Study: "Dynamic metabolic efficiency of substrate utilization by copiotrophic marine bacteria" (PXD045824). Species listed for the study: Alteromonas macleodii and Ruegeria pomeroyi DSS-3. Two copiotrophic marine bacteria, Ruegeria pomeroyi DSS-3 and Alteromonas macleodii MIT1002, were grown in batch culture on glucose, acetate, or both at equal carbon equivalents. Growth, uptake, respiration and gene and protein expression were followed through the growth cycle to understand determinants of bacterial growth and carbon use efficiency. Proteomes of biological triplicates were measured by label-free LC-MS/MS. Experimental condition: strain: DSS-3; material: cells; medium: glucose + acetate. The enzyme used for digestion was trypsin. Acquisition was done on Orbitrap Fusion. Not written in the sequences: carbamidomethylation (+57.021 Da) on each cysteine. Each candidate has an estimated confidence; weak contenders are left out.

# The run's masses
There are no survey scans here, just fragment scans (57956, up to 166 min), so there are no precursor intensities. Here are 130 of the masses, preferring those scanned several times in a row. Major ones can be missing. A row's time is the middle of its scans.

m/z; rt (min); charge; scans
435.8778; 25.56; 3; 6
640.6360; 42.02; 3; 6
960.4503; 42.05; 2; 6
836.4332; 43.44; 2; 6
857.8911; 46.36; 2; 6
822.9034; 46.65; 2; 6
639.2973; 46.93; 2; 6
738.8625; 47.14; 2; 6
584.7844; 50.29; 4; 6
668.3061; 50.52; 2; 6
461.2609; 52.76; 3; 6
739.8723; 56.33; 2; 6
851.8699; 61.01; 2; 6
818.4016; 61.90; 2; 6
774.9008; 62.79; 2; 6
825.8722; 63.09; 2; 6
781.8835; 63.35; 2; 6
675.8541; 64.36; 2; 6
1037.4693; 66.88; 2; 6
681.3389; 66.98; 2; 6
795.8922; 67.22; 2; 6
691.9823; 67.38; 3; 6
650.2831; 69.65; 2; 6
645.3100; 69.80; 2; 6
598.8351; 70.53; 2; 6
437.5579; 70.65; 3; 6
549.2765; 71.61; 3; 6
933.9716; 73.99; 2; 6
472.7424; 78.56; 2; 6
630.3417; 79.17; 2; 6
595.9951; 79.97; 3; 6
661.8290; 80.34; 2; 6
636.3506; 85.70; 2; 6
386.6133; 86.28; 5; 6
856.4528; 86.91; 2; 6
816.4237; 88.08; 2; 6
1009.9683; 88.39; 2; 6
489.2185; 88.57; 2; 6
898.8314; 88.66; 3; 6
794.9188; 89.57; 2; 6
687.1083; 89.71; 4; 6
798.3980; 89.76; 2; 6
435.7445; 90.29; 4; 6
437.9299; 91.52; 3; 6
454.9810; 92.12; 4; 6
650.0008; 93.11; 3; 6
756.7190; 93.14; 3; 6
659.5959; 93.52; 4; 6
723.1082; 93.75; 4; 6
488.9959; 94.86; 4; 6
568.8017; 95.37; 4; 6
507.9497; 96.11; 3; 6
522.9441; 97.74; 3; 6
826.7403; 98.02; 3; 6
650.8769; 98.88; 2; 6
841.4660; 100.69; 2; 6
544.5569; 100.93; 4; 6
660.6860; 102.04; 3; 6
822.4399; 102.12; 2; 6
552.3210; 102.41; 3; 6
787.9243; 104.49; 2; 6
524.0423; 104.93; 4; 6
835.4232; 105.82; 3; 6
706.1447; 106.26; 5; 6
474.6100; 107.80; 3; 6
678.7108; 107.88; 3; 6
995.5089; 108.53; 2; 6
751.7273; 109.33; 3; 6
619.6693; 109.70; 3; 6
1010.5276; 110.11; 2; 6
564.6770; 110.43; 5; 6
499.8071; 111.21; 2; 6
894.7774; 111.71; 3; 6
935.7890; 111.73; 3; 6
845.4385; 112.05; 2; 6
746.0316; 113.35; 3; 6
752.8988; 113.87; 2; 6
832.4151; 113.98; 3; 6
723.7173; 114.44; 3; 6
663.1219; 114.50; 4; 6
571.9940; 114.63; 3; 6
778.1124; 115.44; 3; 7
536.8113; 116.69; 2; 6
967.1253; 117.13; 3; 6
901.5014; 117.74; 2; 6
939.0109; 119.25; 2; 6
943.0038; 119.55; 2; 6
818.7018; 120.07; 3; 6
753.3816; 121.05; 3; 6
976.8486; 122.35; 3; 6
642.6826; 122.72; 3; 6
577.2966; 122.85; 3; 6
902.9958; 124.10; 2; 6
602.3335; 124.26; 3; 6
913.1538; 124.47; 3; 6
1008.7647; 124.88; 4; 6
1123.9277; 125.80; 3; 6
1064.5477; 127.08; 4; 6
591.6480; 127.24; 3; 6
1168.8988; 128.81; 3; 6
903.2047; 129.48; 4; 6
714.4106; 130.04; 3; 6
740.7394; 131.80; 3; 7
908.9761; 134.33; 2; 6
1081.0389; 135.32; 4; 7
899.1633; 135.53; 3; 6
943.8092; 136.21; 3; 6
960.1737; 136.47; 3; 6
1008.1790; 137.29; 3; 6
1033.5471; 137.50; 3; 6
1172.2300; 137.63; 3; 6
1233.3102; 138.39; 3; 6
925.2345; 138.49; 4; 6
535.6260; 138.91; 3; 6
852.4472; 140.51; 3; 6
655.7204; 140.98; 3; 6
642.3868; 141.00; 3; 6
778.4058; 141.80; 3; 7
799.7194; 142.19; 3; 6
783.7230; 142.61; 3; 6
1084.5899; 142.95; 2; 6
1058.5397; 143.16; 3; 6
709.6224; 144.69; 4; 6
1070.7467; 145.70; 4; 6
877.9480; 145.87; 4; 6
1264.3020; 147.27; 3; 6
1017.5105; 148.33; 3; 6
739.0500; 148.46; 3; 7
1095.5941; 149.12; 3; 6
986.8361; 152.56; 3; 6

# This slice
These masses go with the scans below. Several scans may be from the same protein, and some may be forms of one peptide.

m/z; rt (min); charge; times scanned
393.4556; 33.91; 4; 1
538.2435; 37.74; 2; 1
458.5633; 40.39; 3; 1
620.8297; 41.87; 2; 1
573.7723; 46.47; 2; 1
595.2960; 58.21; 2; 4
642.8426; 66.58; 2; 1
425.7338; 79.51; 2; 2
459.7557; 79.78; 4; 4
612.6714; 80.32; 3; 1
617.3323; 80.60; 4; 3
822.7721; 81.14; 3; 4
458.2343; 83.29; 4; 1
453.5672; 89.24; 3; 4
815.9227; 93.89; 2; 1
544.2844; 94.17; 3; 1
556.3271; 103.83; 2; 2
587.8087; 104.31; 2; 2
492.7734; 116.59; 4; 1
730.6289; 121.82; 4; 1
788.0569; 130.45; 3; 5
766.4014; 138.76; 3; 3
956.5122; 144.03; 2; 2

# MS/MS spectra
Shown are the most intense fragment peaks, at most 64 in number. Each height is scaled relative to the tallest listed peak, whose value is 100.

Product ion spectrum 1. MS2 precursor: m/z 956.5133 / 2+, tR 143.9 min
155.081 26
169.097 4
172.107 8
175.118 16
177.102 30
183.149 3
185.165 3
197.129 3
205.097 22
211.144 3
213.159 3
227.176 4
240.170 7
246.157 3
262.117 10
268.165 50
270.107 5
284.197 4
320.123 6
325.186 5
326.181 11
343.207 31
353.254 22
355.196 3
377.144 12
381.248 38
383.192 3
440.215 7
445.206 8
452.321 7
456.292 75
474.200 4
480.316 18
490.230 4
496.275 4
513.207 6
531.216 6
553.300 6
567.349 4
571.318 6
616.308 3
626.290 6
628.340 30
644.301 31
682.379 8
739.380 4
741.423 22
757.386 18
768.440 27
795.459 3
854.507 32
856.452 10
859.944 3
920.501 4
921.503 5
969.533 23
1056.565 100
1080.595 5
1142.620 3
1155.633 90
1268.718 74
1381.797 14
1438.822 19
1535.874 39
Labelled peaks:
mz,ion
175.118,y1
246.157,y2
343.207,y3
456.292,y4
571.318,y5
628.340,y6
741.423,y7
854.507,y8
969.533,y9
1056.565,y10
1155.633,y11
1268.718,y12
1381.797,y13
1438.822,y14
1535.874,y15
768.440,y15++
205.097,b2
262.117,b3
377.144,b4
474.200,b5
531.216,b6
644.301,b7
757.386,b8
856.452,b9
326.181,y3-NH3
513.207,b6-H2O
626.290,b7-H2O
739.380,b8-H2O
177.102,a2
616.308,a7
155.081,int PG
169.097,int PA
183.149,int LP-CO
185.165,int LV-CO
211.144,int LP
213.159,int LV
227.176,int LL
268.165,int PGL
270.107,int GDP
284.197,int GLL
320.123,int FGD
381.248,int PGLL
383.192,int DPGL
480.316,int PGLLV
567.349,int PGLLVS
Best candidate: GFGDPGLLVSDLLGDLPAR
Match confidence: 99%
Protein: ExoV domain protein (SPO2019, Q5LRV4)

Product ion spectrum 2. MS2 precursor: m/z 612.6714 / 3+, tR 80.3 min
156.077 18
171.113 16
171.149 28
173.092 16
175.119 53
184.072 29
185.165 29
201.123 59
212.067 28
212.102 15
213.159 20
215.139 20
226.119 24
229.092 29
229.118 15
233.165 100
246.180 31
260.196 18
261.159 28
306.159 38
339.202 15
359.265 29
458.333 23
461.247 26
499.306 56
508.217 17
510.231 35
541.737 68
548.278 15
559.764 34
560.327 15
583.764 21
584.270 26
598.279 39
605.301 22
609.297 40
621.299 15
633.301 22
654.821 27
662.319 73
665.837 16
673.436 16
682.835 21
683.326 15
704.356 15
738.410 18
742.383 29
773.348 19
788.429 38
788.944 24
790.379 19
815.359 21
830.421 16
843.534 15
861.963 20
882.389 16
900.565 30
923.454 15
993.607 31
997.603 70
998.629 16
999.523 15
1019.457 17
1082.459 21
Labelled peaks:
mz,ion
246.180,y2
359.265,y3
458.333,y4
993.607,y9
788.429,y14++
861.963,y15++
261.159,b2
233.165,a2
Best candidate: IFTDQTHGIEHVVLVK
Match confidence: 90%
Protein: 3,4-dihydroxy-2-butanone 4-phosphate synthase (ribB, Q5LSK6)

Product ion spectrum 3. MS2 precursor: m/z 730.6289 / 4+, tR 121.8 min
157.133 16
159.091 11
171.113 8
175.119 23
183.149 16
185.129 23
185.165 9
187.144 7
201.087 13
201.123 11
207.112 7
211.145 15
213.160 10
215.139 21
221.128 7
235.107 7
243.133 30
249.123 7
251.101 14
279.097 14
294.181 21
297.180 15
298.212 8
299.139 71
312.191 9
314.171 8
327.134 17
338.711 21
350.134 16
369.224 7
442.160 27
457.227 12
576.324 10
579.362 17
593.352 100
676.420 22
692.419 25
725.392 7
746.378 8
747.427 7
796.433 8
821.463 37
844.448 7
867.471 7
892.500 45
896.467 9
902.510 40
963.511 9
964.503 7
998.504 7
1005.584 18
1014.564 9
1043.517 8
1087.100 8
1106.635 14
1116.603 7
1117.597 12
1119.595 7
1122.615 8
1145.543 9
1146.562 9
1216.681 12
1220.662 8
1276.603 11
Labelled peaks:
mz,ion
175.119,y1
593.352,y5
297.180,y5++
692.419,y6
821.463,y7
892.500,y8
1005.584,y9
1106.635,y10
327.134,b2
442.160,b3
576.324,y5-NH3
299.139,a2
294.181,int PLT-H2O
312.191,int PLT
314.171,int LAE
350.134,int DYA
Best candidate: YYDYAASVGRPLDMPLTLAEVPAHLR isolated at M+1
Match confidence: 90%
Protein: ExoV domain protein (SPO2019, Q5LRV4)

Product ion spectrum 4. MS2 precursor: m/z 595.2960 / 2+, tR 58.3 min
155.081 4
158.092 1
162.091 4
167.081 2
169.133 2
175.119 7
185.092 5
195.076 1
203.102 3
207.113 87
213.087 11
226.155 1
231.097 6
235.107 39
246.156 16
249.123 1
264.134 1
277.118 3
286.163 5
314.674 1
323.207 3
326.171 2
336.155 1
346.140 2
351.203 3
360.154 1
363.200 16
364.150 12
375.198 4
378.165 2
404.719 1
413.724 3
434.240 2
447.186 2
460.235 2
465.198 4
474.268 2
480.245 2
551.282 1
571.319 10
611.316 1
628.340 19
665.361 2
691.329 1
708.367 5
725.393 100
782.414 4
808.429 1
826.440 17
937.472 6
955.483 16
Labelled peaks:
mz,ion
175.119,y1
246.156,y2
375.198,y3
474.268,y4
571.319,y5
286.163,y5++
628.340,y6
314.674,y6++
725.393,y7
363.200,y7++
826.440,y8
413.724,y8++
955.483,y9
235.107,b2
364.150,b3
465.198,b4
158.092,y1-NH3
611.316,y6-NH3
708.367,y7-NH3
808.429,y8-H2O
404.719,y8-H2O++
937.472,y9-H2O
346.140,b3-H2O
447.186,b4-H2O
207.113,a2
336.155,a3
155.081,int PG
203.102,int ET-CO
213.087,int ET-H2O
231.097,int ET
249.123,int FE-CO
277.118,int FE
326.171,int PVE
351.203,int PGPV
360.154,int FET-H2O
378.165,int FET
480.245,int PGPVE
551.282,int PGPVEA
Best candidate: SFETPGPVEAR
Match confidence: 99%
Protein: 3,4-dihydroxy-2-butanone 4-phosphate synthase (ribB, Q5LSK6)

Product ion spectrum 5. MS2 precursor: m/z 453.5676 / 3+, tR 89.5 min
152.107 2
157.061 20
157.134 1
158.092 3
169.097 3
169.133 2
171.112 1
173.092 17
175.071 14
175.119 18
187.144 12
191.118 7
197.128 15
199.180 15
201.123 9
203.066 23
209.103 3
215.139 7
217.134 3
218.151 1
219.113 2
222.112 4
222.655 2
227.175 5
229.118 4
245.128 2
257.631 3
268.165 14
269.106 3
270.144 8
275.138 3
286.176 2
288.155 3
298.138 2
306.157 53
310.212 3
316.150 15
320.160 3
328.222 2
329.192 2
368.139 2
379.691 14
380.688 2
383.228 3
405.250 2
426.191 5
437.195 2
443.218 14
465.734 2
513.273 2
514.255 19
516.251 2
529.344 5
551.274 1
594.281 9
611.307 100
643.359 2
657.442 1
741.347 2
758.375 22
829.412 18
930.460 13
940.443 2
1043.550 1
Labelled peaks:
mz,ion
175.119,y1
306.157,y2
443.218,y3
222.112,y3++
514.255,y4
257.631,y4++
611.307,y5
758.375,y6
379.691,y6++
829.412,y7
930.460,y8
465.734,y8++
1043.550,y9
203.066,b2
316.150,b3
158.092,y1-NH3
426.191,y3-NH3
594.281,y5-NH3
741.347,y6-NH3
513.273,y9-H2O++
298.138,b3-H2O
175.071,a2
288.155,a3
169.097,int PA
173.092,int TA
187.144,int LT-CO
191.118,int AF-CO
197.128,int LT-H2O
199.180,int LL-CO
201.123,int DL-CO
209.103,int AH
215.139,int LT
217.134,int FP-CO
219.113,int AF
227.175,int LL
229.118,int DL
245.128,int FP
268.165,int LTA-H2O
269.106,int HM
286.176,int LTA
310.212,int LLT-H2O
320.160,int TAF
328.222,int LLT
437.195,int PAHM
Best candidate: SDLLTAFPAHMR
Match confidence: 99%
Protein: ExoV domain protein (SPO2019, Q5LRV4)

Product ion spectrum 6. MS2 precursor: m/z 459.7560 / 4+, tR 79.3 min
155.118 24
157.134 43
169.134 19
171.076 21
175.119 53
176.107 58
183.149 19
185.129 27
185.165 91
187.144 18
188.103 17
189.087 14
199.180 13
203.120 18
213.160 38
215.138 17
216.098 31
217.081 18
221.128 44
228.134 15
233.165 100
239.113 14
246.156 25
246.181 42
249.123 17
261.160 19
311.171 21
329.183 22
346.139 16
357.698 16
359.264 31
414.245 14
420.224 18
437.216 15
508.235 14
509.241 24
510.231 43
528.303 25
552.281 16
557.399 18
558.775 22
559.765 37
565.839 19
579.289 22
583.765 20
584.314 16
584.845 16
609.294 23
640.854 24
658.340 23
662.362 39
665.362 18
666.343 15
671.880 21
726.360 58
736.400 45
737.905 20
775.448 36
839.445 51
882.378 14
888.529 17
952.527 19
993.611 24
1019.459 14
The same neutral mass as scan 2, in a different charge state. Shared peaks include scan 2's b2, y2, y3 and y9.
Labelled peaks:
mz,ion
246.181,y2
359.264,y3
557.399,y5
993.611,y9
565.839,y10++
737.905,y13++
261.160,b2
671.880,y12-NH3++
233.165,a2
Best candidate: IFTDQTHGIEHVVLVK
Match confidence: 90%
Protein: 3,4-dihydroxy-2-butanone 4-phosphate synthase (ribB, Q5LSK6)

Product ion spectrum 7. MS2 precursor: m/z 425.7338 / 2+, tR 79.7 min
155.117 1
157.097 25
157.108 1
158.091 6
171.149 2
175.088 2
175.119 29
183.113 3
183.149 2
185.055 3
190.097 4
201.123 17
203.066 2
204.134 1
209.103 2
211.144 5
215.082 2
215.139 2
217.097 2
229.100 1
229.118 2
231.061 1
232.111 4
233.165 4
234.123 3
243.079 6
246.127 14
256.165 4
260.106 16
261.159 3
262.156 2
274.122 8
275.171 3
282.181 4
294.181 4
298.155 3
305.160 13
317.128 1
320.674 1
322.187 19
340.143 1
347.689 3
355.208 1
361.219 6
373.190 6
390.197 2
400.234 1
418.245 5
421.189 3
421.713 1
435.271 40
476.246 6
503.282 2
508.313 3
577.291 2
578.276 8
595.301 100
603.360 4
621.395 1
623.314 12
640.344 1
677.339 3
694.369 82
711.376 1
Labelled peaks:
mz,ion
175.119,y1
322.187,y2
435.271,y3
595.301,y4
298.155,y4++
694.369,y5
347.689,y5++
157.097,b2
256.165,b3
157.108,y1-H2O
158.091,y1-NH3
305.160,y2-NH3
418.245,y3-NH3
577.291,y4-H2O
578.276,y4-NH3
677.339,y5-NH3
232.111,int VC-CO
233.165,int LF-CO
246.127,int CL-CO
260.106,int VC
261.159,int LF
274.122,int CL
373.190,int VCL
421.189,int CLF
Best candidate: GVVCLFR
Match confidence: 99%
Protein: 3,4-dihydroxy-2-butanone 4-phosphate synthase (ribB, Q5LSK6)
Likely co-fragmented peptide: NFGIMAHIDAGK (3+), giving y2 204.134, y3 275.171, y4 390.197, y5 503.282, y6 640.344, y7 711.376

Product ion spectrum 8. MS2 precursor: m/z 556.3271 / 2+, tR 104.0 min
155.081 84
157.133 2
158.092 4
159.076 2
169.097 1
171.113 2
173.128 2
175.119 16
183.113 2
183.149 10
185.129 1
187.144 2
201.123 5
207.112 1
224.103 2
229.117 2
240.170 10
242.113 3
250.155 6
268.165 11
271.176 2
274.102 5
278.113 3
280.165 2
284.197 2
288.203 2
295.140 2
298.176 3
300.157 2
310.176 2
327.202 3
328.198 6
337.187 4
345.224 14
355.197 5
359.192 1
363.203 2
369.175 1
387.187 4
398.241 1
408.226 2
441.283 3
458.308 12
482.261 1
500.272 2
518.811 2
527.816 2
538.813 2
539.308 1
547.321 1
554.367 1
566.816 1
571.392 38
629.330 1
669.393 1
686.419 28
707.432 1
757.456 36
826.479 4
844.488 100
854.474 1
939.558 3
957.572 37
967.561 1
Labelled peaks:
mz,ion
175.119,y1
288.203,y2
345.224,y3
458.308,y4
571.392,y5
686.419,y6
757.456,y7
844.488,y8
957.572,y9
527.816,y10++
155.081,b2
268.165,b3
355.197,b4
158.092,y1-NH3
271.176,y2-NH3
328.198,y3-NH3
441.283,y4-NH3
554.367,y5-NH3
669.393,y6-NH3
826.479,y8-H2O
939.558,y9-H2O
518.811,y10-H2O++
250.155,b3-H2O
337.187,b4-H2O
408.226,b5-H2O
240.170,a3
327.202,a4
547.321,p-H2O++
159.076,int SA
171.113,int LG
173.128,int LS-CO
183.113,int LS-H2O
201.123,int LS
229.117,int DL
274.102,int SAD
280.165,int PLS-H2O
284.197,int LLG
298.176,int PLS
300.157,int ADL
387.187,int LSAD
Best candidate: GPLSADLLGLR
Match confidence: 99%
Protein: ExoV domain protein (SPO2019, Q5LRV4)

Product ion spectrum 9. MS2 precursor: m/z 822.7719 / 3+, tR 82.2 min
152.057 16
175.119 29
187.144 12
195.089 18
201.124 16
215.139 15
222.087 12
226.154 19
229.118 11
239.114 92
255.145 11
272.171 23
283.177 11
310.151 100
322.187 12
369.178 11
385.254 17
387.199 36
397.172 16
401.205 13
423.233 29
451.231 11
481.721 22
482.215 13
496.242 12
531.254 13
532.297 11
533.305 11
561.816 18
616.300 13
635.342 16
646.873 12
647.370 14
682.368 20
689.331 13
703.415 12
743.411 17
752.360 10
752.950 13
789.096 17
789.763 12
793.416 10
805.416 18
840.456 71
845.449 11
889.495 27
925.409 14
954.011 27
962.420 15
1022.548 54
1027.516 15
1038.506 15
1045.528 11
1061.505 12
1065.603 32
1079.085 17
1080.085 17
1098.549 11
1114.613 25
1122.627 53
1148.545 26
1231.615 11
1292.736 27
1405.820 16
Labelled peaks:
mz,ion
175.119,y1
272.171,y2
385.254,y3
743.411,y6
840.456,y7
1065.603,y9
533.305,y9++
1122.627,y10
561.816,y10++
1292.736,y12
646.873,y12++
1405.820,y13
703.415,y13++
752.950,y14++
889.495,y17++
954.011,y18++
1022.548,y19++
1079.085,y20++
1114.613,y21++
789.096,y22+++
239.114,b2
310.151,b3
423.233,b4
689.331,b6
962.420,b9
481.721,b9++
1061.505,b10
531.254,b10++
1231.615,b12
616.300,b12++
255.145,y2-NH3
845.449,y16-NH3++
805.416,b16-NH3++
226.154,int PK
283.177,int GPK
322.187,int HAL
451.231,int ALHE
647.370,y12++ isotope
Best candidate: THALHEASDVLGLGPKPTQELPR
Match confidence: 99%
Protein: 3,4-dihydroxy-2-butanone 4-phosphate synthase (ribB, Q5LSK6)

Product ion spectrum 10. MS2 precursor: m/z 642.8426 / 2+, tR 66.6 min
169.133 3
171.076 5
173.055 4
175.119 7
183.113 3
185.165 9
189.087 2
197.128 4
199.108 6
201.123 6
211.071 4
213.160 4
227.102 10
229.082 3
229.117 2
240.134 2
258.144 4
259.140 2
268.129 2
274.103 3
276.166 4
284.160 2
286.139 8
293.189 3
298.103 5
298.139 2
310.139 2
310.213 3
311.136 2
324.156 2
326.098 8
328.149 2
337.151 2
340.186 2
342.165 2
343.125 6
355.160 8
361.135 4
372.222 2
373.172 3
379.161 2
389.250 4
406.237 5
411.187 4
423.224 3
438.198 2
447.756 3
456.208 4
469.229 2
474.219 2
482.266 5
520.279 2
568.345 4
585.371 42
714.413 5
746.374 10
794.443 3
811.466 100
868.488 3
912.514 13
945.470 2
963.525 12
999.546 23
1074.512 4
Labelled peaks:
mz,ion
175.119,y1
276.166,y2
389.250,y3
585.371,y5
714.413,y6
811.466,y7
406.237,y7++
912.514,y8
999.546,y9
173.055,b2
286.139,b3
373.172,b4
474.219,b5
259.140,y2-NH3
372.222,y3-NH3
568.345,y5-NH3
794.443,y7-NH3
447.756,y8-H2O++
268.129,b3-H2O
355.160,b4-H2O
456.208,b5-H2O
258.144,a3
169.133,int PV-CO
171.076,int ST-H2O
183.113,int IS-H2O
189.087,int ST
197.128,int PV
199.108,int TP
201.123,int IS
227.102,int PE
229.117,int DI
310.139,int TPE-H2O
310.213,int PVL
324.156,int PEP
328.149,int TPE
423.224,int PEPV
Best candidate: GDISTPEPVLTR
Match confidence: 99%
Protein: 3,4-dihydroxy-2-butanone 4-phosphate synthase (ribB, Q5LSK6)
Likely co-fragmented peptide: LVEAQPEIEMK (2+), giving b2 213.160, y4 520.279, y6 746.374, y8 945.470, y9 1074.512

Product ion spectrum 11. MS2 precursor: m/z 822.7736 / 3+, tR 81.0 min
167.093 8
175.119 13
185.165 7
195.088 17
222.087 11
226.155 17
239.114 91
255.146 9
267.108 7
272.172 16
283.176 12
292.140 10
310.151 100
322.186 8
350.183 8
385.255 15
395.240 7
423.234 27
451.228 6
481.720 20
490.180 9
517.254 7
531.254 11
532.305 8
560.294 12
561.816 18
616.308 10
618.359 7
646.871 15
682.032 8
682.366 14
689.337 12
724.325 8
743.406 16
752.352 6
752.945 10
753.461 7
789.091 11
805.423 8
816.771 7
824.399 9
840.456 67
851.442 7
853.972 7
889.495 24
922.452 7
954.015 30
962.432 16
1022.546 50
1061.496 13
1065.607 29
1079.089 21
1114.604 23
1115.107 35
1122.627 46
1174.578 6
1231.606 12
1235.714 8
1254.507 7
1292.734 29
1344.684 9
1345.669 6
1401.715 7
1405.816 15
Same precursor as scan 9. The peaks in common include that scan's y13, y14++, y17++, y18++, y19++, y20++, y21++ and y22+++.
Labelled peaks:
mz,ion
175.119,y1
272.172,y2
385.255,y3
743.406,y6
840.456,y7
1065.607,y9
1122.627,y10
561.816,y10++
1235.714,y11
618.359,y11++
1292.734,y12
646.871,y12++
1405.816,y13
752.945,y14++
853.972,y16++
889.495,y17++
954.015,y18++
1022.546,y19++
1079.089,y20++
1114.604,y21++
789.091,y22+++
239.114,b2
310.151,b3
423.234,b4
560.294,b5
689.337,b6
962.432,b9
481.720,b9++
1061.496,b10
531.254,b10++
1174.578,b11
1231.606,b12
616.308,b12++
1344.684,b13
1401.715,b14
255.146,y2-NH3
292.140,b3-H2O
805.423,b16-NH3++
395.240,a4
816.771,p-H2O+++
226.155,int PK
267.108,int HE
283.176,int GPK
322.186,int HAL
451.228,int ALHE
1115.107,y21++ isotope
Best candidate: THALHEASDVLGLGPKPTQELPR
Match confidence: 99%
Protein: 3,4-dihydroxy-2-butanone 4-phosphate synthase (ribB, Q5LSK6)

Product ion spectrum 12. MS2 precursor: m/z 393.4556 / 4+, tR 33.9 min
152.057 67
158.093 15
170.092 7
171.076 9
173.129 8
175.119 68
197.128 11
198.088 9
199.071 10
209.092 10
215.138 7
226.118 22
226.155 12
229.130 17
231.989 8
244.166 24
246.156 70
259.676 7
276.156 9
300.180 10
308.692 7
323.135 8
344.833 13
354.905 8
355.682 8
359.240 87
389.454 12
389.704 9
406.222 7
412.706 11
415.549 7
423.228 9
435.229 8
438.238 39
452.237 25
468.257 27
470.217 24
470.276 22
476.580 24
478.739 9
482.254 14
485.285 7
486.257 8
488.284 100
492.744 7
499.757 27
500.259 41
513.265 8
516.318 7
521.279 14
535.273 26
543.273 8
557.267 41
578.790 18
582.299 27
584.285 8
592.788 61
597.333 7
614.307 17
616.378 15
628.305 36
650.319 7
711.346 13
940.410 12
Labelled peaks:
mz,ion
175.119,y1
246.156,y2
423.228,y7++
597.333,b6
158.093,y1-NH3
229.130,y2-NH3
478.739,y8-H2O++
535.273,y9-H2O++
Best candidate: DAISPIEEIIDEAR
Match confidence: 85%
Protein: 3,4-dihydroxy-2-butanone 4-phosphate synthase (ribB, Q5LSK6)

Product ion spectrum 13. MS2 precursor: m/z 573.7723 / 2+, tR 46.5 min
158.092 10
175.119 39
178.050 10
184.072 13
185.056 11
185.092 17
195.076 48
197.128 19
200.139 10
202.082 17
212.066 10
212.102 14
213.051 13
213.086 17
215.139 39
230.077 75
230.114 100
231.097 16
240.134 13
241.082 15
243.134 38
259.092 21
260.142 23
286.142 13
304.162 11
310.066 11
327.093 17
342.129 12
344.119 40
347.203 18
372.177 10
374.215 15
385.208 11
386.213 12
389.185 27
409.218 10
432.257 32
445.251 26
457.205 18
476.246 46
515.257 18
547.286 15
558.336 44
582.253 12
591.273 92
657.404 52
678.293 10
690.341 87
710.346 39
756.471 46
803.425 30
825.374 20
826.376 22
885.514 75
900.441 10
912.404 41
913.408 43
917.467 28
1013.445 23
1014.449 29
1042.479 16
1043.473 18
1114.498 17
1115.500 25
Labelled peaks:
mz,ion
175.119,y1
347.203,y3
476.246,y4
591.273,y5
690.341,y6
803.425,y7
917.467,y8
230.077,b2
344.119,b3
457.205,b4
158.092,y1-NH3
900.441,y8-NH3
212.066,b2-H2O
213.051,b2-NH3
327.093,b3-NH3
202.082,a2
Best candidate: NDNLVDETAR
Match confidence: 99%
Protein: 3,4-dihydroxy-2-butanone 4-phosphate synthase (ribB, Q5LSK6)
Likely co-fragmented peptide: TQIEETTSDYDREK (3+), giving b2 230.114, y3 432.257, y4 547.286, y5 710.346, y6 825.374, y7 912.404, y9 1114.498

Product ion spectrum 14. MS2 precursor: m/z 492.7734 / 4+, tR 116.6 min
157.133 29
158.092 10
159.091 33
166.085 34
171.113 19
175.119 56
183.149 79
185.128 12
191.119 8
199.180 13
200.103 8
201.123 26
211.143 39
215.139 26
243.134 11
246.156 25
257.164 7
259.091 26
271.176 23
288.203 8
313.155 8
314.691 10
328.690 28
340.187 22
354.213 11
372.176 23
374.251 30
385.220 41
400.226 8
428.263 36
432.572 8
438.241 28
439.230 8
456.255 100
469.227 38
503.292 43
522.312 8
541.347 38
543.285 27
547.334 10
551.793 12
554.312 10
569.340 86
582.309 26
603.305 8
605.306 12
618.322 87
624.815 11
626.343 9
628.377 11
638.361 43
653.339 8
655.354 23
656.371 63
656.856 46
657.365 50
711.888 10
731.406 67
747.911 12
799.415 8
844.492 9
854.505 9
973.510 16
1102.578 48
Labelled peaks:
mz,ion
374.251,y3
503.292,y4
618.322,y5
731.406,y6
844.492,y7
1102.578,y9
551.793,y9++
656.856,y11++
438.241,y11+++
385.220,b3
456.255,b4
569.340,b5
656.371,b6
328.690,b6++
543.285,y9-NH3++
747.911,y13-H2O++
439.230,b4-NH3
638.361,b6-H2O
428.263,a4
541.347,a5
628.377,a6
157.133,int AI-CO
183.149,int PI-CO
185.128,int AI
201.123,int IS
211.143,int PI
215.139,int IE-CO
243.134,int IE
259.091,int EE
340.187,int PIE
372.176,int IEE
469.227,int PIEE
582.309,int PIEEI
Best candidate: LRDAISPIEEIIDEARK
Match confidence: 99%
Protein: 3,4-dihydroxy-2-butanone 4-phosphate synthase (ribB, Q5LSK6)

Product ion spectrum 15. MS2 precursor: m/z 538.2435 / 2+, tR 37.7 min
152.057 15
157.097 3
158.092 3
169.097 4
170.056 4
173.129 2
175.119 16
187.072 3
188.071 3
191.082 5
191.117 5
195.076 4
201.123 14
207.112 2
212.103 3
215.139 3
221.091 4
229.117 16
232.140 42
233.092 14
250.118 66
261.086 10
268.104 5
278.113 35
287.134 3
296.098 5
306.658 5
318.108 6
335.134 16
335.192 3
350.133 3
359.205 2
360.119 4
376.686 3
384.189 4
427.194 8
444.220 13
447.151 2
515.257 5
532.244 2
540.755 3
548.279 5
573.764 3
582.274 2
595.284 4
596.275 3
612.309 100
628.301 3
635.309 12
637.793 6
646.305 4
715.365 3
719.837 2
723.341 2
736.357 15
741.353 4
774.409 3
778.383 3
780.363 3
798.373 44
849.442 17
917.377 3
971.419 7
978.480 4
Labelled peaks:
mz,ion
175.119,y1
232.140,y2
444.220,y4
515.257,y5
612.309,y6
306.658,y6++
741.353,y7
798.373,y8
278.113,b2
335.134,b3
158.092,y1-NH3
427.194,y4-NH3
595.284,y6-NH3
723.341,y7-H2O
780.363,y8-H2O
261.086,b2-NH3
318.108,b3-NH3
447.151,b4-NH3
250.118,a2
169.097,int PA
187.072,int GE
221.091,int YG
350.133,int YGE
Best candidate: NYGEPAPDGR
Match confidence: 99%
Protein: ExoV domain protein (SPO2019, Q5LRV4)

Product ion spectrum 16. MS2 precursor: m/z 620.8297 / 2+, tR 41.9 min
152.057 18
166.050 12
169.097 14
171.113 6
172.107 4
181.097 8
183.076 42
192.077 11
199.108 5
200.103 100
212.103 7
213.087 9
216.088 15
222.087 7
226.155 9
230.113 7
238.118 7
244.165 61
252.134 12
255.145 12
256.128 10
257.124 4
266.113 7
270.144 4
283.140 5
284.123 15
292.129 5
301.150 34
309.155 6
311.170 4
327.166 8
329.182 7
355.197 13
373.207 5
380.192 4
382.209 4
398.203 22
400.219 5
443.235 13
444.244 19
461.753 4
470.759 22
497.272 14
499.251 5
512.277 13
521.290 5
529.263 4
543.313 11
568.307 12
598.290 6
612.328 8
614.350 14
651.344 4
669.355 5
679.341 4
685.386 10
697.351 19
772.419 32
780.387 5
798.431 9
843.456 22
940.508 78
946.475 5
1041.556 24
Labelled peaks:
mz,ion
244.165,y2
373.207,y3
444.244,y4
543.313,y5
614.350,y6
685.386,y7
772.419,y8
843.456,y9
940.508,y10
470.759,y10++
1041.556,y11
200.103,b2
301.150,b3
398.203,b4
226.155,y2-H2O
355.197,y3-H2O
461.753,y10-H2O++
512.277,y11-H2O++
183.076,b2-NH3
283.140,b3-H2O
284.123,b3-NH3
380.192,b4-H2O
780.387,b9-NH3
172.107,a2
169.097,int PA
171.113,int AV
181.097,int TP-H2O
199.108,int TP
212.103,int QT-H2O
230.113,int QT
238.118,int PAS-H2O
252.134,int TPA-H2O
256.128,int PAS
270.144,int TPA
309.155,int QTP-H2O
327.166,int QTP
329.182,int SAAV
497.272,int PASAAV
Best candidate: AQTPASAAVAEPK
Match confidence: 99%
Protein: ExoV domain protein (SPO2019, Q5LRV4)

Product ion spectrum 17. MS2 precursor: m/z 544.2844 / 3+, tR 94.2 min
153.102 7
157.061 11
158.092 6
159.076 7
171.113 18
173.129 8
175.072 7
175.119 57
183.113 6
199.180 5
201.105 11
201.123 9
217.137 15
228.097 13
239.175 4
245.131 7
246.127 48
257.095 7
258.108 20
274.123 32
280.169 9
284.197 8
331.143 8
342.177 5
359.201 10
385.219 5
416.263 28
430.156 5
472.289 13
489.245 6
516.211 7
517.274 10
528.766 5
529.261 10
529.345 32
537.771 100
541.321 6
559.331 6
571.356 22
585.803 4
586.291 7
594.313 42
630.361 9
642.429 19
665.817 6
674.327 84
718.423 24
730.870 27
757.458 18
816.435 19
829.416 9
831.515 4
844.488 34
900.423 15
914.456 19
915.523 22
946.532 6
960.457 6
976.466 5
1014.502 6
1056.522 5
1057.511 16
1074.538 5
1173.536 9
Labelled peaks:
mz,ion
175.119,y1
559.331,y4
280.169,y4++
489.245,y8++
1074.538,y9
537.771,y9++
594.313,y10++
674.327,y11++
730.870,y12++
171.113,b2
284.197,b3
158.092,y1-NH3
385.219,y3-H2O
541.321,y4-H2O
829.416,y7-NH3
960.457,y8-NH3
1056.522,y9-H2O
1057.511,y9-NH3
528.766,y9-H2O++
529.261,y9-NH3++
585.803,y10-NH3++
665.817,y11-NH3++
153.102,b2-H2O
246.127,int IC-CO
274.123,int IC
516.211,int PMTAD
Best candidate: GLICLPMTADRIDR
Match confidence: 99%
Protein: 3,4-dihydroxy-2-butanone 4-phosphate synthase (ribB, Q5LSK6)
Likely co-fragmented peptide: AADLFVLPSR (2+), giving b3 258.108, y3 359.201, y4 472.289, y5 571.356, y6 718.423, y8 946.532

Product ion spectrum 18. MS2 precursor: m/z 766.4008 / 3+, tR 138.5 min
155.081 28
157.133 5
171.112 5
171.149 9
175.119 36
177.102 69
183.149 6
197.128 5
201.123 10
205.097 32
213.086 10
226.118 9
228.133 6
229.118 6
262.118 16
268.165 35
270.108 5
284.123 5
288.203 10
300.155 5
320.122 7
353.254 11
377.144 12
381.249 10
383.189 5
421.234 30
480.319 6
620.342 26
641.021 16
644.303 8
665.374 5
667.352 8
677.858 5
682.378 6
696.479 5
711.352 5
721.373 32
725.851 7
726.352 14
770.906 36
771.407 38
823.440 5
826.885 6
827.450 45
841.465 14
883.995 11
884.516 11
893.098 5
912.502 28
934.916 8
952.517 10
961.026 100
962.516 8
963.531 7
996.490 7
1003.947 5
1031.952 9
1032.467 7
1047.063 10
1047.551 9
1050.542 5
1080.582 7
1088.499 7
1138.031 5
Against scan 1, the neutral mass is about 385.17 Da heavier. The peaks in common include that scan's b2, b3, b4, b7 and y1. Shifted by that mass, divided by the ion's charge: that scan's y4 to 841.465 (y7 here), y15++ to 961.026 (y18++ here).
Labelled peaks:
mz,ion
175.119,y1
841.465,y7
421.234,y7++
620.342,y11++
677.858,y12++
721.373,y13++
770.906,y14++
827.450,y15++
883.995,y16++
912.502,y17++
961.026,y18++
1047.063,y20++
205.097,b2
262.118,b3
377.144,b4
644.303,b7
711.352,y6-NH3
996.490,y9-NH3
952.517,y18-NH3++
177.102,a2
155.081,int PG
171.112,int GL
201.123,int DL-CO
213.086,int DP
229.118,int DL
268.165,int PGL
270.108,int GDP
320.122,int FGD
381.249,int PGLL
480.319,int PGLLV
771.407,y14++ isotope
Best candidate: GFGDPGLLVSDLLGDLPARNDR
Match confidence: 99%
Protein: ExoV domain protein (SPO2019, Q5LRV4)

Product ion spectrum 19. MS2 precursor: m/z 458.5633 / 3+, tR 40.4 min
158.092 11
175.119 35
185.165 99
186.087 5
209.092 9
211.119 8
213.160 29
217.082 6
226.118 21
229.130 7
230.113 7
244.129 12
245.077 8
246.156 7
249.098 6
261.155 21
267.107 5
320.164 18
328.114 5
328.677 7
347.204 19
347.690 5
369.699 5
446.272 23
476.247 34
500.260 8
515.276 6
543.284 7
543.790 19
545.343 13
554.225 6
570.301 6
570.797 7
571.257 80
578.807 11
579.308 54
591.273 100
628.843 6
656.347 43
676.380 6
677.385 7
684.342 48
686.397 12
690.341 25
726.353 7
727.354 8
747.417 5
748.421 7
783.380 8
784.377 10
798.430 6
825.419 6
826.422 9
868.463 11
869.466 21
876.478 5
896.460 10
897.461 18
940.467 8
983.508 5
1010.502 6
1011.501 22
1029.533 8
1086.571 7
Compared with scan 13, this peptide measures about 227.14 Da heavier. Shared peaks include that scan's y1, y3, y4, y5 and y6. Moved by the same mass: scan 13's b3 to 571.257 (b5 here), b4 to 684.342 (b6 here).
Labelled peaks:
mz,ion
175.119,y1
246.156,y2
347.204,y3
476.247,y4
591.273,y5
690.341,y6
571.257,b5
684.342,b6
158.092,y1-NH3
229.130,y2-NH3
230.113,y4-NH3++
211.119,b2-NH3
656.347,a6
Best candidate: ARNDNLVDETAR
Match confidence: 99%
Protein: 3,4-dihydroxy-2-butanone 4-phosphate synthase (ribB, Q5LSK6)

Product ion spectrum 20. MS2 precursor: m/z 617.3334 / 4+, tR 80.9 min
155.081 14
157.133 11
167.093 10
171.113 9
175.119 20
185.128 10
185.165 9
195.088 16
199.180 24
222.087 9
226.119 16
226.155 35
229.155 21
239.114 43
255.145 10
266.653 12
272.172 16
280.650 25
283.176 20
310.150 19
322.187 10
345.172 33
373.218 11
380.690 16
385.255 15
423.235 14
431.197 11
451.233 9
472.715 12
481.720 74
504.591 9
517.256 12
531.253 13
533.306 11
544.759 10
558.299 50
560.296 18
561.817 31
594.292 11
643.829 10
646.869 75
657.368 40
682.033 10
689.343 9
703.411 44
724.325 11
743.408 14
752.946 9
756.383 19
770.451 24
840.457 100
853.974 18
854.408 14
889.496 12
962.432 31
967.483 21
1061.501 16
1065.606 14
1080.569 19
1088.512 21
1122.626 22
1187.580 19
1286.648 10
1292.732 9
The same neutral mass as scan 11, at another charge and at about the same time. The peaks in common include scan 11's y9, y10, y10++, y12, y12++, y14++, y16++ and y17++.
Labelled peaks:
mz,ion
175.119,y1
272.172,y2
385.255,y3
743.408,y6
840.457,y7
1065.606,y9
533.306,y9++
1122.626,y10
561.817,y10++
1292.732,y12
646.869,y12++
703.411,y13++
752.946,y14++
853.974,y16++
889.496,y17++
682.033,y19+++
239.114,b2
310.150,b3
423.235,b4
560.296,b5
280.650,b5++
689.343,b6
345.172,b6++
380.690,b7++
962.432,b9
481.720,b9++
1061.501,b10
531.253,b10++
255.145,y2-NH3
472.715,b9-H2O++
155.081,int GP
157.133,int AL-CO
171.113,int LG
185.128,int AL
226.155,int PK
283.176,int GPK
322.187,int HAL
451.233,int ALHE
Best candidate: THALHEASDVLGLGPKPTQELPR
Match confidence: 99%
Protein: 3,4-dihydroxy-2-butanone 4-phosphate synthase (ribB, Q5LSK6)

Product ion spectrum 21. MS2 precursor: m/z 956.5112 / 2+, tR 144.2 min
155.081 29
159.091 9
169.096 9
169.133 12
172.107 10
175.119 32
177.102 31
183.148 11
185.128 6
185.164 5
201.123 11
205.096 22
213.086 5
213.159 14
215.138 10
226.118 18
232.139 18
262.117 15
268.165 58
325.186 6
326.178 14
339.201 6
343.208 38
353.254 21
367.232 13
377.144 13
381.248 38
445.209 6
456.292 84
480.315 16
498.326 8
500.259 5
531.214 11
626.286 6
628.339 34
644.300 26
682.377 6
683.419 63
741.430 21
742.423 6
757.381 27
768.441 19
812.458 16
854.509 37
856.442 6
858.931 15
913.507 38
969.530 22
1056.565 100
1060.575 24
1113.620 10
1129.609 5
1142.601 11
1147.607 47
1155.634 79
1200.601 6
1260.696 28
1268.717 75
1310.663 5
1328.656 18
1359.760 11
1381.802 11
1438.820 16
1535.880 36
Same precursor as scan 1 and at about the same time. The peaks in common include that scan's y9, y10, y11, y12, y13, y14, y15 and y15++.
Labelled peaks:
mz,ion
175.119,y1
343.208,y3
456.292,y4
628.339,y6
741.430,y7
854.509,y8
969.530,y9
1056.565,y10
1155.634,y11
1268.717,y12
1381.802,y13
1438.820,y14
1535.880,y15
768.441,y15++
205.096,b2
262.117,b3
377.144,b4
531.214,b6
644.300,b7
757.381,b8
326.178,y3-NH3
626.286,b7-H2O
177.102,a2
155.081,int PG
169.096,int PA
185.164,int LV-CO
213.086,int DP
213.159,int LV
268.165,int PGL
381.248,int PGLL
480.315,int PGLLV
Best candidate: GFGDPGLLVSDLLGDLPAR
Match confidence: 99%
Protein: ExoV domain protein (SPO2019, Q5LRV4)

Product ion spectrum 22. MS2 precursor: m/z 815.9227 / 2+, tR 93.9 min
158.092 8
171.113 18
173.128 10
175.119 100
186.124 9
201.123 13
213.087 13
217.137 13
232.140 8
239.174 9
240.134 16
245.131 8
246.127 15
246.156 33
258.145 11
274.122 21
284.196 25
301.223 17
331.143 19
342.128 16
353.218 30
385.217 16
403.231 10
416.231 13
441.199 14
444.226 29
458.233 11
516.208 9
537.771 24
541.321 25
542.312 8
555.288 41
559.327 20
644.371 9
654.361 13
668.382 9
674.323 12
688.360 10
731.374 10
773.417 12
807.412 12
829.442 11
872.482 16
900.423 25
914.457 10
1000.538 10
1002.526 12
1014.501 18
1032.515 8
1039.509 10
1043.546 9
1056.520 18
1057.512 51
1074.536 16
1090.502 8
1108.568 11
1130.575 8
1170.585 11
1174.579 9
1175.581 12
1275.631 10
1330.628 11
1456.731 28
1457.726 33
Same neutral mass as scan 17, at another charge and at about the same time. The peaks in common include scan 17's b2, b3, y1, y4, y9, y9++ and y11++.
Labelled peaks:
mz,ion
175.119,y1
403.231,y3
559.327,y4
1074.536,y9
537.771,y9++
674.323,y11++
171.113,b2
284.196,b3
444.226,b4
654.361,b6
1456.731,b13
158.092,y1-NH3
385.217,y3-H2O
541.321,y4-H2O
542.312,y4-NH3
1056.520,y9-H2O
1057.512,y9-NH3
1170.585,y10-NH3
1330.628,y11-NH3
416.231,a4
807.412,p-NH3++
246.127,int IC-CO
274.122,int IC
516.208,int PMTAD
1457.726,b13 isotope
Best candidate: GLICLPMTADRIDR
Match confidence: 99%
Protein: 3,4-dihydroxy-2-butanone 4-phosphate synthase (ribB, Q5LSK6)
Likely co-fragmented peptide: ADYDQTHTPMFHQVEGLALDR (3+), giving y6 644.371, y7 773.417, y8 872.482, y9 1000.538

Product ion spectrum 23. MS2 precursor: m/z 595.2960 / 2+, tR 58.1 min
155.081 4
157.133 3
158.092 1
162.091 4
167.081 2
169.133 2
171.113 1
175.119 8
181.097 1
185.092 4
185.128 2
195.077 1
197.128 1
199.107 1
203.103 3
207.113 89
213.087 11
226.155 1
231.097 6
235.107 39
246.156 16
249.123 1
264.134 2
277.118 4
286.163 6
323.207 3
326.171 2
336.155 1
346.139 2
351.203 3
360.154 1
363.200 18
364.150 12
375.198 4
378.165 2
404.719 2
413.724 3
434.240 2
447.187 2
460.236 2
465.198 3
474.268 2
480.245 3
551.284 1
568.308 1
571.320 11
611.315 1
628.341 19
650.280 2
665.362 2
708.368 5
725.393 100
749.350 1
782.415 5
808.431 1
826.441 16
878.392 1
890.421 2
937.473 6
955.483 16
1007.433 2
Same precursor as scan 4 and at about the same time. Shared peaks include scan 4's y5, y5++, y6, y7, y7++, y8, y8++ and y9.
Labelled peaks:
mz,ion
175.119,y1
246.156,y2
375.198,y3
474.268,y4
571.320,y5
286.163,y5++
628.341,y6
725.393,y7
363.200,y7++
826.441,y8
413.724,y8++
955.483,y9
235.107,b2
364.150,b3
465.198,b4
158.092,y1-NH3
611.315,y6-NH3
708.368,y7-NH3
808.431,y8-H2O
404.719,y8-H2O++
937.473,y9-H2O
346.139,b3-H2O
447.187,b4-H2O
207.113,a2
336.155,a3
155.081,int PG
169.133,int PV-CO
171.113,int TP-CO
181.097,int TP-H2O
197.128,int PV
199.107,int TP
203.103,int ET-CO
213.087,int ET-H2O
231.097,int ET
249.123,int FE-CO
277.118,int FE
326.171,int PVE
351.203,int PGPV
360.154,int FET-H2O
378.165,int FET
480.245,int PGPVE
551.284,int PGPVEA
Best candidate: SFETPGPVEAR
Match confidence: 99%
Protein: 3,4-dihydroxy-2-butanone 4-phosphate synthase (ribB, Q5LSK6)
Likely co-fragmented peptide: ALEEVMQEDK (2+), giving b2 185.128, y5 650.280, y6 749.350, y7 878.392, y8 1007.433

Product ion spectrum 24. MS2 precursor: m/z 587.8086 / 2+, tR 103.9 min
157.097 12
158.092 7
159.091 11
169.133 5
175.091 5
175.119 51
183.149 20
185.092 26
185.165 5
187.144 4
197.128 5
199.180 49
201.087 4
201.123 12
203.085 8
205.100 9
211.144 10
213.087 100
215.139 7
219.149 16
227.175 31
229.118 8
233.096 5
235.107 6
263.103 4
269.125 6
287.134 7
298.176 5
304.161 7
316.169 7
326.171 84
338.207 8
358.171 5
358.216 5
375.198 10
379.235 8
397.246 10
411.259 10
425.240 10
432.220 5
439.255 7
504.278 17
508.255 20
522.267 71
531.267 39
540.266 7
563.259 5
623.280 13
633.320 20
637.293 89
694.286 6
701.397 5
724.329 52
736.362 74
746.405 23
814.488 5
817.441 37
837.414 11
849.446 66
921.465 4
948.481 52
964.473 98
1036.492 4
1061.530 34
Labelled peaks:
mz,ion
175.119,y1
304.161,y2
375.198,y3
522.267,y4
637.293,y5
736.362,y6
849.446,y7
964.473,y8
1061.530,y9
531.267,y9++
211.144,b2
326.171,b3
439.255,b4
158.092,y1-NH3
287.134,y2-NH3
358.171,y3-NH3
183.149,a2
298.176,a3
411.259,a4
185.092,int PD-CO
201.087,int AE
201.123,int DL-CO
213.087,int PD
229.118,int DL
235.107,int DF-CO
263.103,int DF
425.240,int PDLV
540.266,int PDLVD
Best candidate: LPDLVDFAER
Match confidence: 99%
Protein: 3,4-dihydroxy-2-butanone 4-phosphate synthase (ribB, Q5LSK6)

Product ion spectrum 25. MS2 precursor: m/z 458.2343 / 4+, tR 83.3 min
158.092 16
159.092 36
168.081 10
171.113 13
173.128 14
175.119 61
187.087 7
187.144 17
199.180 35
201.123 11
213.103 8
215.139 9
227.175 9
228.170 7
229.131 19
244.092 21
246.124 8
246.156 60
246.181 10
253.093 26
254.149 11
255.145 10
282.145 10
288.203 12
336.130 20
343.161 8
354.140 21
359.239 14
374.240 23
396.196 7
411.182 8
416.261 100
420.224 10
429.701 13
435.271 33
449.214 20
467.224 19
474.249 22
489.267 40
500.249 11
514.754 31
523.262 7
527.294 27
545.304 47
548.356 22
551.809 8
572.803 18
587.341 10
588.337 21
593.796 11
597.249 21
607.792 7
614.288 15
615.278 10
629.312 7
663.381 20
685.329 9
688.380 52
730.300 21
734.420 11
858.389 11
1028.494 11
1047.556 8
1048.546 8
Labelled peaks:
mz,ion
175.119,y1
246.156,y2
359.239,y3
416.261,y4
545.304,y5
171.113,b2
1028.494,b9
514.754,b9++
607.792,b10++
158.092,y1-NH3
229.131,y2-NH3
527.294,y5-H2O
500.249,int DDRL
159.092,immonium W
Best candidate: GLKDDDRLDWAEGIAR
Match confidence: 99%
Protein: ExoV domain protein (SPO2019, Q5LRV4)
Likely co-fragmented peptide: DHTIFATVDGAVK (3+), giving y2 246.181, b2 253.093, b3 354.140, y4 374.240, b4 467.224, y5 489.267, y6 588.337, b6 685.329

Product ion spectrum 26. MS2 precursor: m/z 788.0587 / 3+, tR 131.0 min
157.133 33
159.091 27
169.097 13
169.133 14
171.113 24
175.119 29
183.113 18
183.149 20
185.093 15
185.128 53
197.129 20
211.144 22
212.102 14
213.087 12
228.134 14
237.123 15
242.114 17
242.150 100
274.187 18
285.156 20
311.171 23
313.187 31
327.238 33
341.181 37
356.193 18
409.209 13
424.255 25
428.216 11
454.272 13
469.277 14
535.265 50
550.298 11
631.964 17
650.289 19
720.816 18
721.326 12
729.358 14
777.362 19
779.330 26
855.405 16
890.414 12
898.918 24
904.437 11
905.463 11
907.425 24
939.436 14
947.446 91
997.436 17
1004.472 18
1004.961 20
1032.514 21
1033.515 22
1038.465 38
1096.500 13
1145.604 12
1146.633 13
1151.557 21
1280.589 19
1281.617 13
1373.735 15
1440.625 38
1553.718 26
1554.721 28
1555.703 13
Labelled peaks:
mz,ion
175.119,y1
535.265,y5
650.289,y6
779.330,y7
907.425,y8
1038.465,y9
1151.557,y10
1280.589,y11
1440.625,y12
720.816,y12++
1553.718,y13
777.362,y13++
855.405,y15++
898.918,y16++
947.446,y17++
1004.472,y18++
185.128,b2
242.150,b3
469.277,b5
890.414,y8-NH3
157.133,a2
171.113,int GL
185.093,int PS
212.102,int NP
228.134,int LN
242.114,int PSG
285.156,int GLN
341.181,int PSGV
356.193,int AGLN
1554.721,y13 isotope
Best candidate: LAGLNPSGVICEIMKEDGTMAR
Match confidence: 99%
Protein: 3,4-dihydroxy-2-butanone 4-phosphate synthase (ribB, Q5LSK6)

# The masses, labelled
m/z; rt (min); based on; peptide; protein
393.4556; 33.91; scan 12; DAISPIEEIIDEAR; ribB
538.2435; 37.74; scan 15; NYGEPAPDGR; ExoV domain protein (Q5LRV4)
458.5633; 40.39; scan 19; ARNDNLVDETAR; ribB
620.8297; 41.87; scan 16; AQTPASAAVAEPK; ExoV domain protein (Q5LRV4)
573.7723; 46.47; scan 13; NDNLVDETAR; ribB
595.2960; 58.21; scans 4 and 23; SFETPGPVEAR; ribB
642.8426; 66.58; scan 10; GDISTPEPVLTR; ribB
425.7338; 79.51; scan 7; GVVCLFR; ribB
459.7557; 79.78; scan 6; IFTDQTHGIEHVVLVK; ribB
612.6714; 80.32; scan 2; IFTDQTHGIEHVVLVK; ribB
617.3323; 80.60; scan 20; THALHEASDVLGLGPKPTQELPR; ribB
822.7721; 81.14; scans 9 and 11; THALHEASDVLGLGPKPTQELPR; ribB
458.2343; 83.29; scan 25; GLKDDDRLDWAEGIAR; ExoV domain protein (Q5LRV4)
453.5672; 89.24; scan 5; SDLLTAFPAHMR; ExoV domain protein (Q5LRV4)
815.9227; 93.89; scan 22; GLICLPMTADRIDR; ribB
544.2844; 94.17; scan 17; GLICLPMTADRIDR; ribB
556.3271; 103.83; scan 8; GPLSADLLGLR; ExoV domain protein (Q5LRV4)
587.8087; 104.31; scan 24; LPDLVDFAER; ribB
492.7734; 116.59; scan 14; LRDAISPIEEIIDEARK; ribB
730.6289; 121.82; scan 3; YYDYAASVGRPLDMPLTLAEVPAHLR isolated at M+1; ExoV domain protein (Q5LRV4)
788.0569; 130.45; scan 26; LAGLNPSGVICEIMKEDGTMAR; ribB
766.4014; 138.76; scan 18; GFGDPGLLVSDLLGDLPARNDR; ExoV domain protein (Q5LRV4)
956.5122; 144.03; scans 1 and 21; GFGDPGLLVSDLLGDLPAR; ExoV domain protein (Q5LRV4)

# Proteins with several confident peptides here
- Scans 1, 3, 5, 8, 15, 16, 18, 21 and 25: 8 peptides of ExoV domain protein (SPO2019, Q5LRV4). These scans cover residues 60-69, 98-108, 111-132, 210-251 and 254-278 of its 278 residues.
- Scans 2, 4, 6, 7, 9, 10, 11, 12, 13, 14, 17, 19, 20, 22, 23, 24 and 26: 12 peptides of 3,4-dihydroxy-2-butanone 4-phosphate synthase (ribB, Q5LSK6). These scans cover residues 2-29, 68-81, 167-198, 214-225, 240-290 and 301-307 of its 373 residues.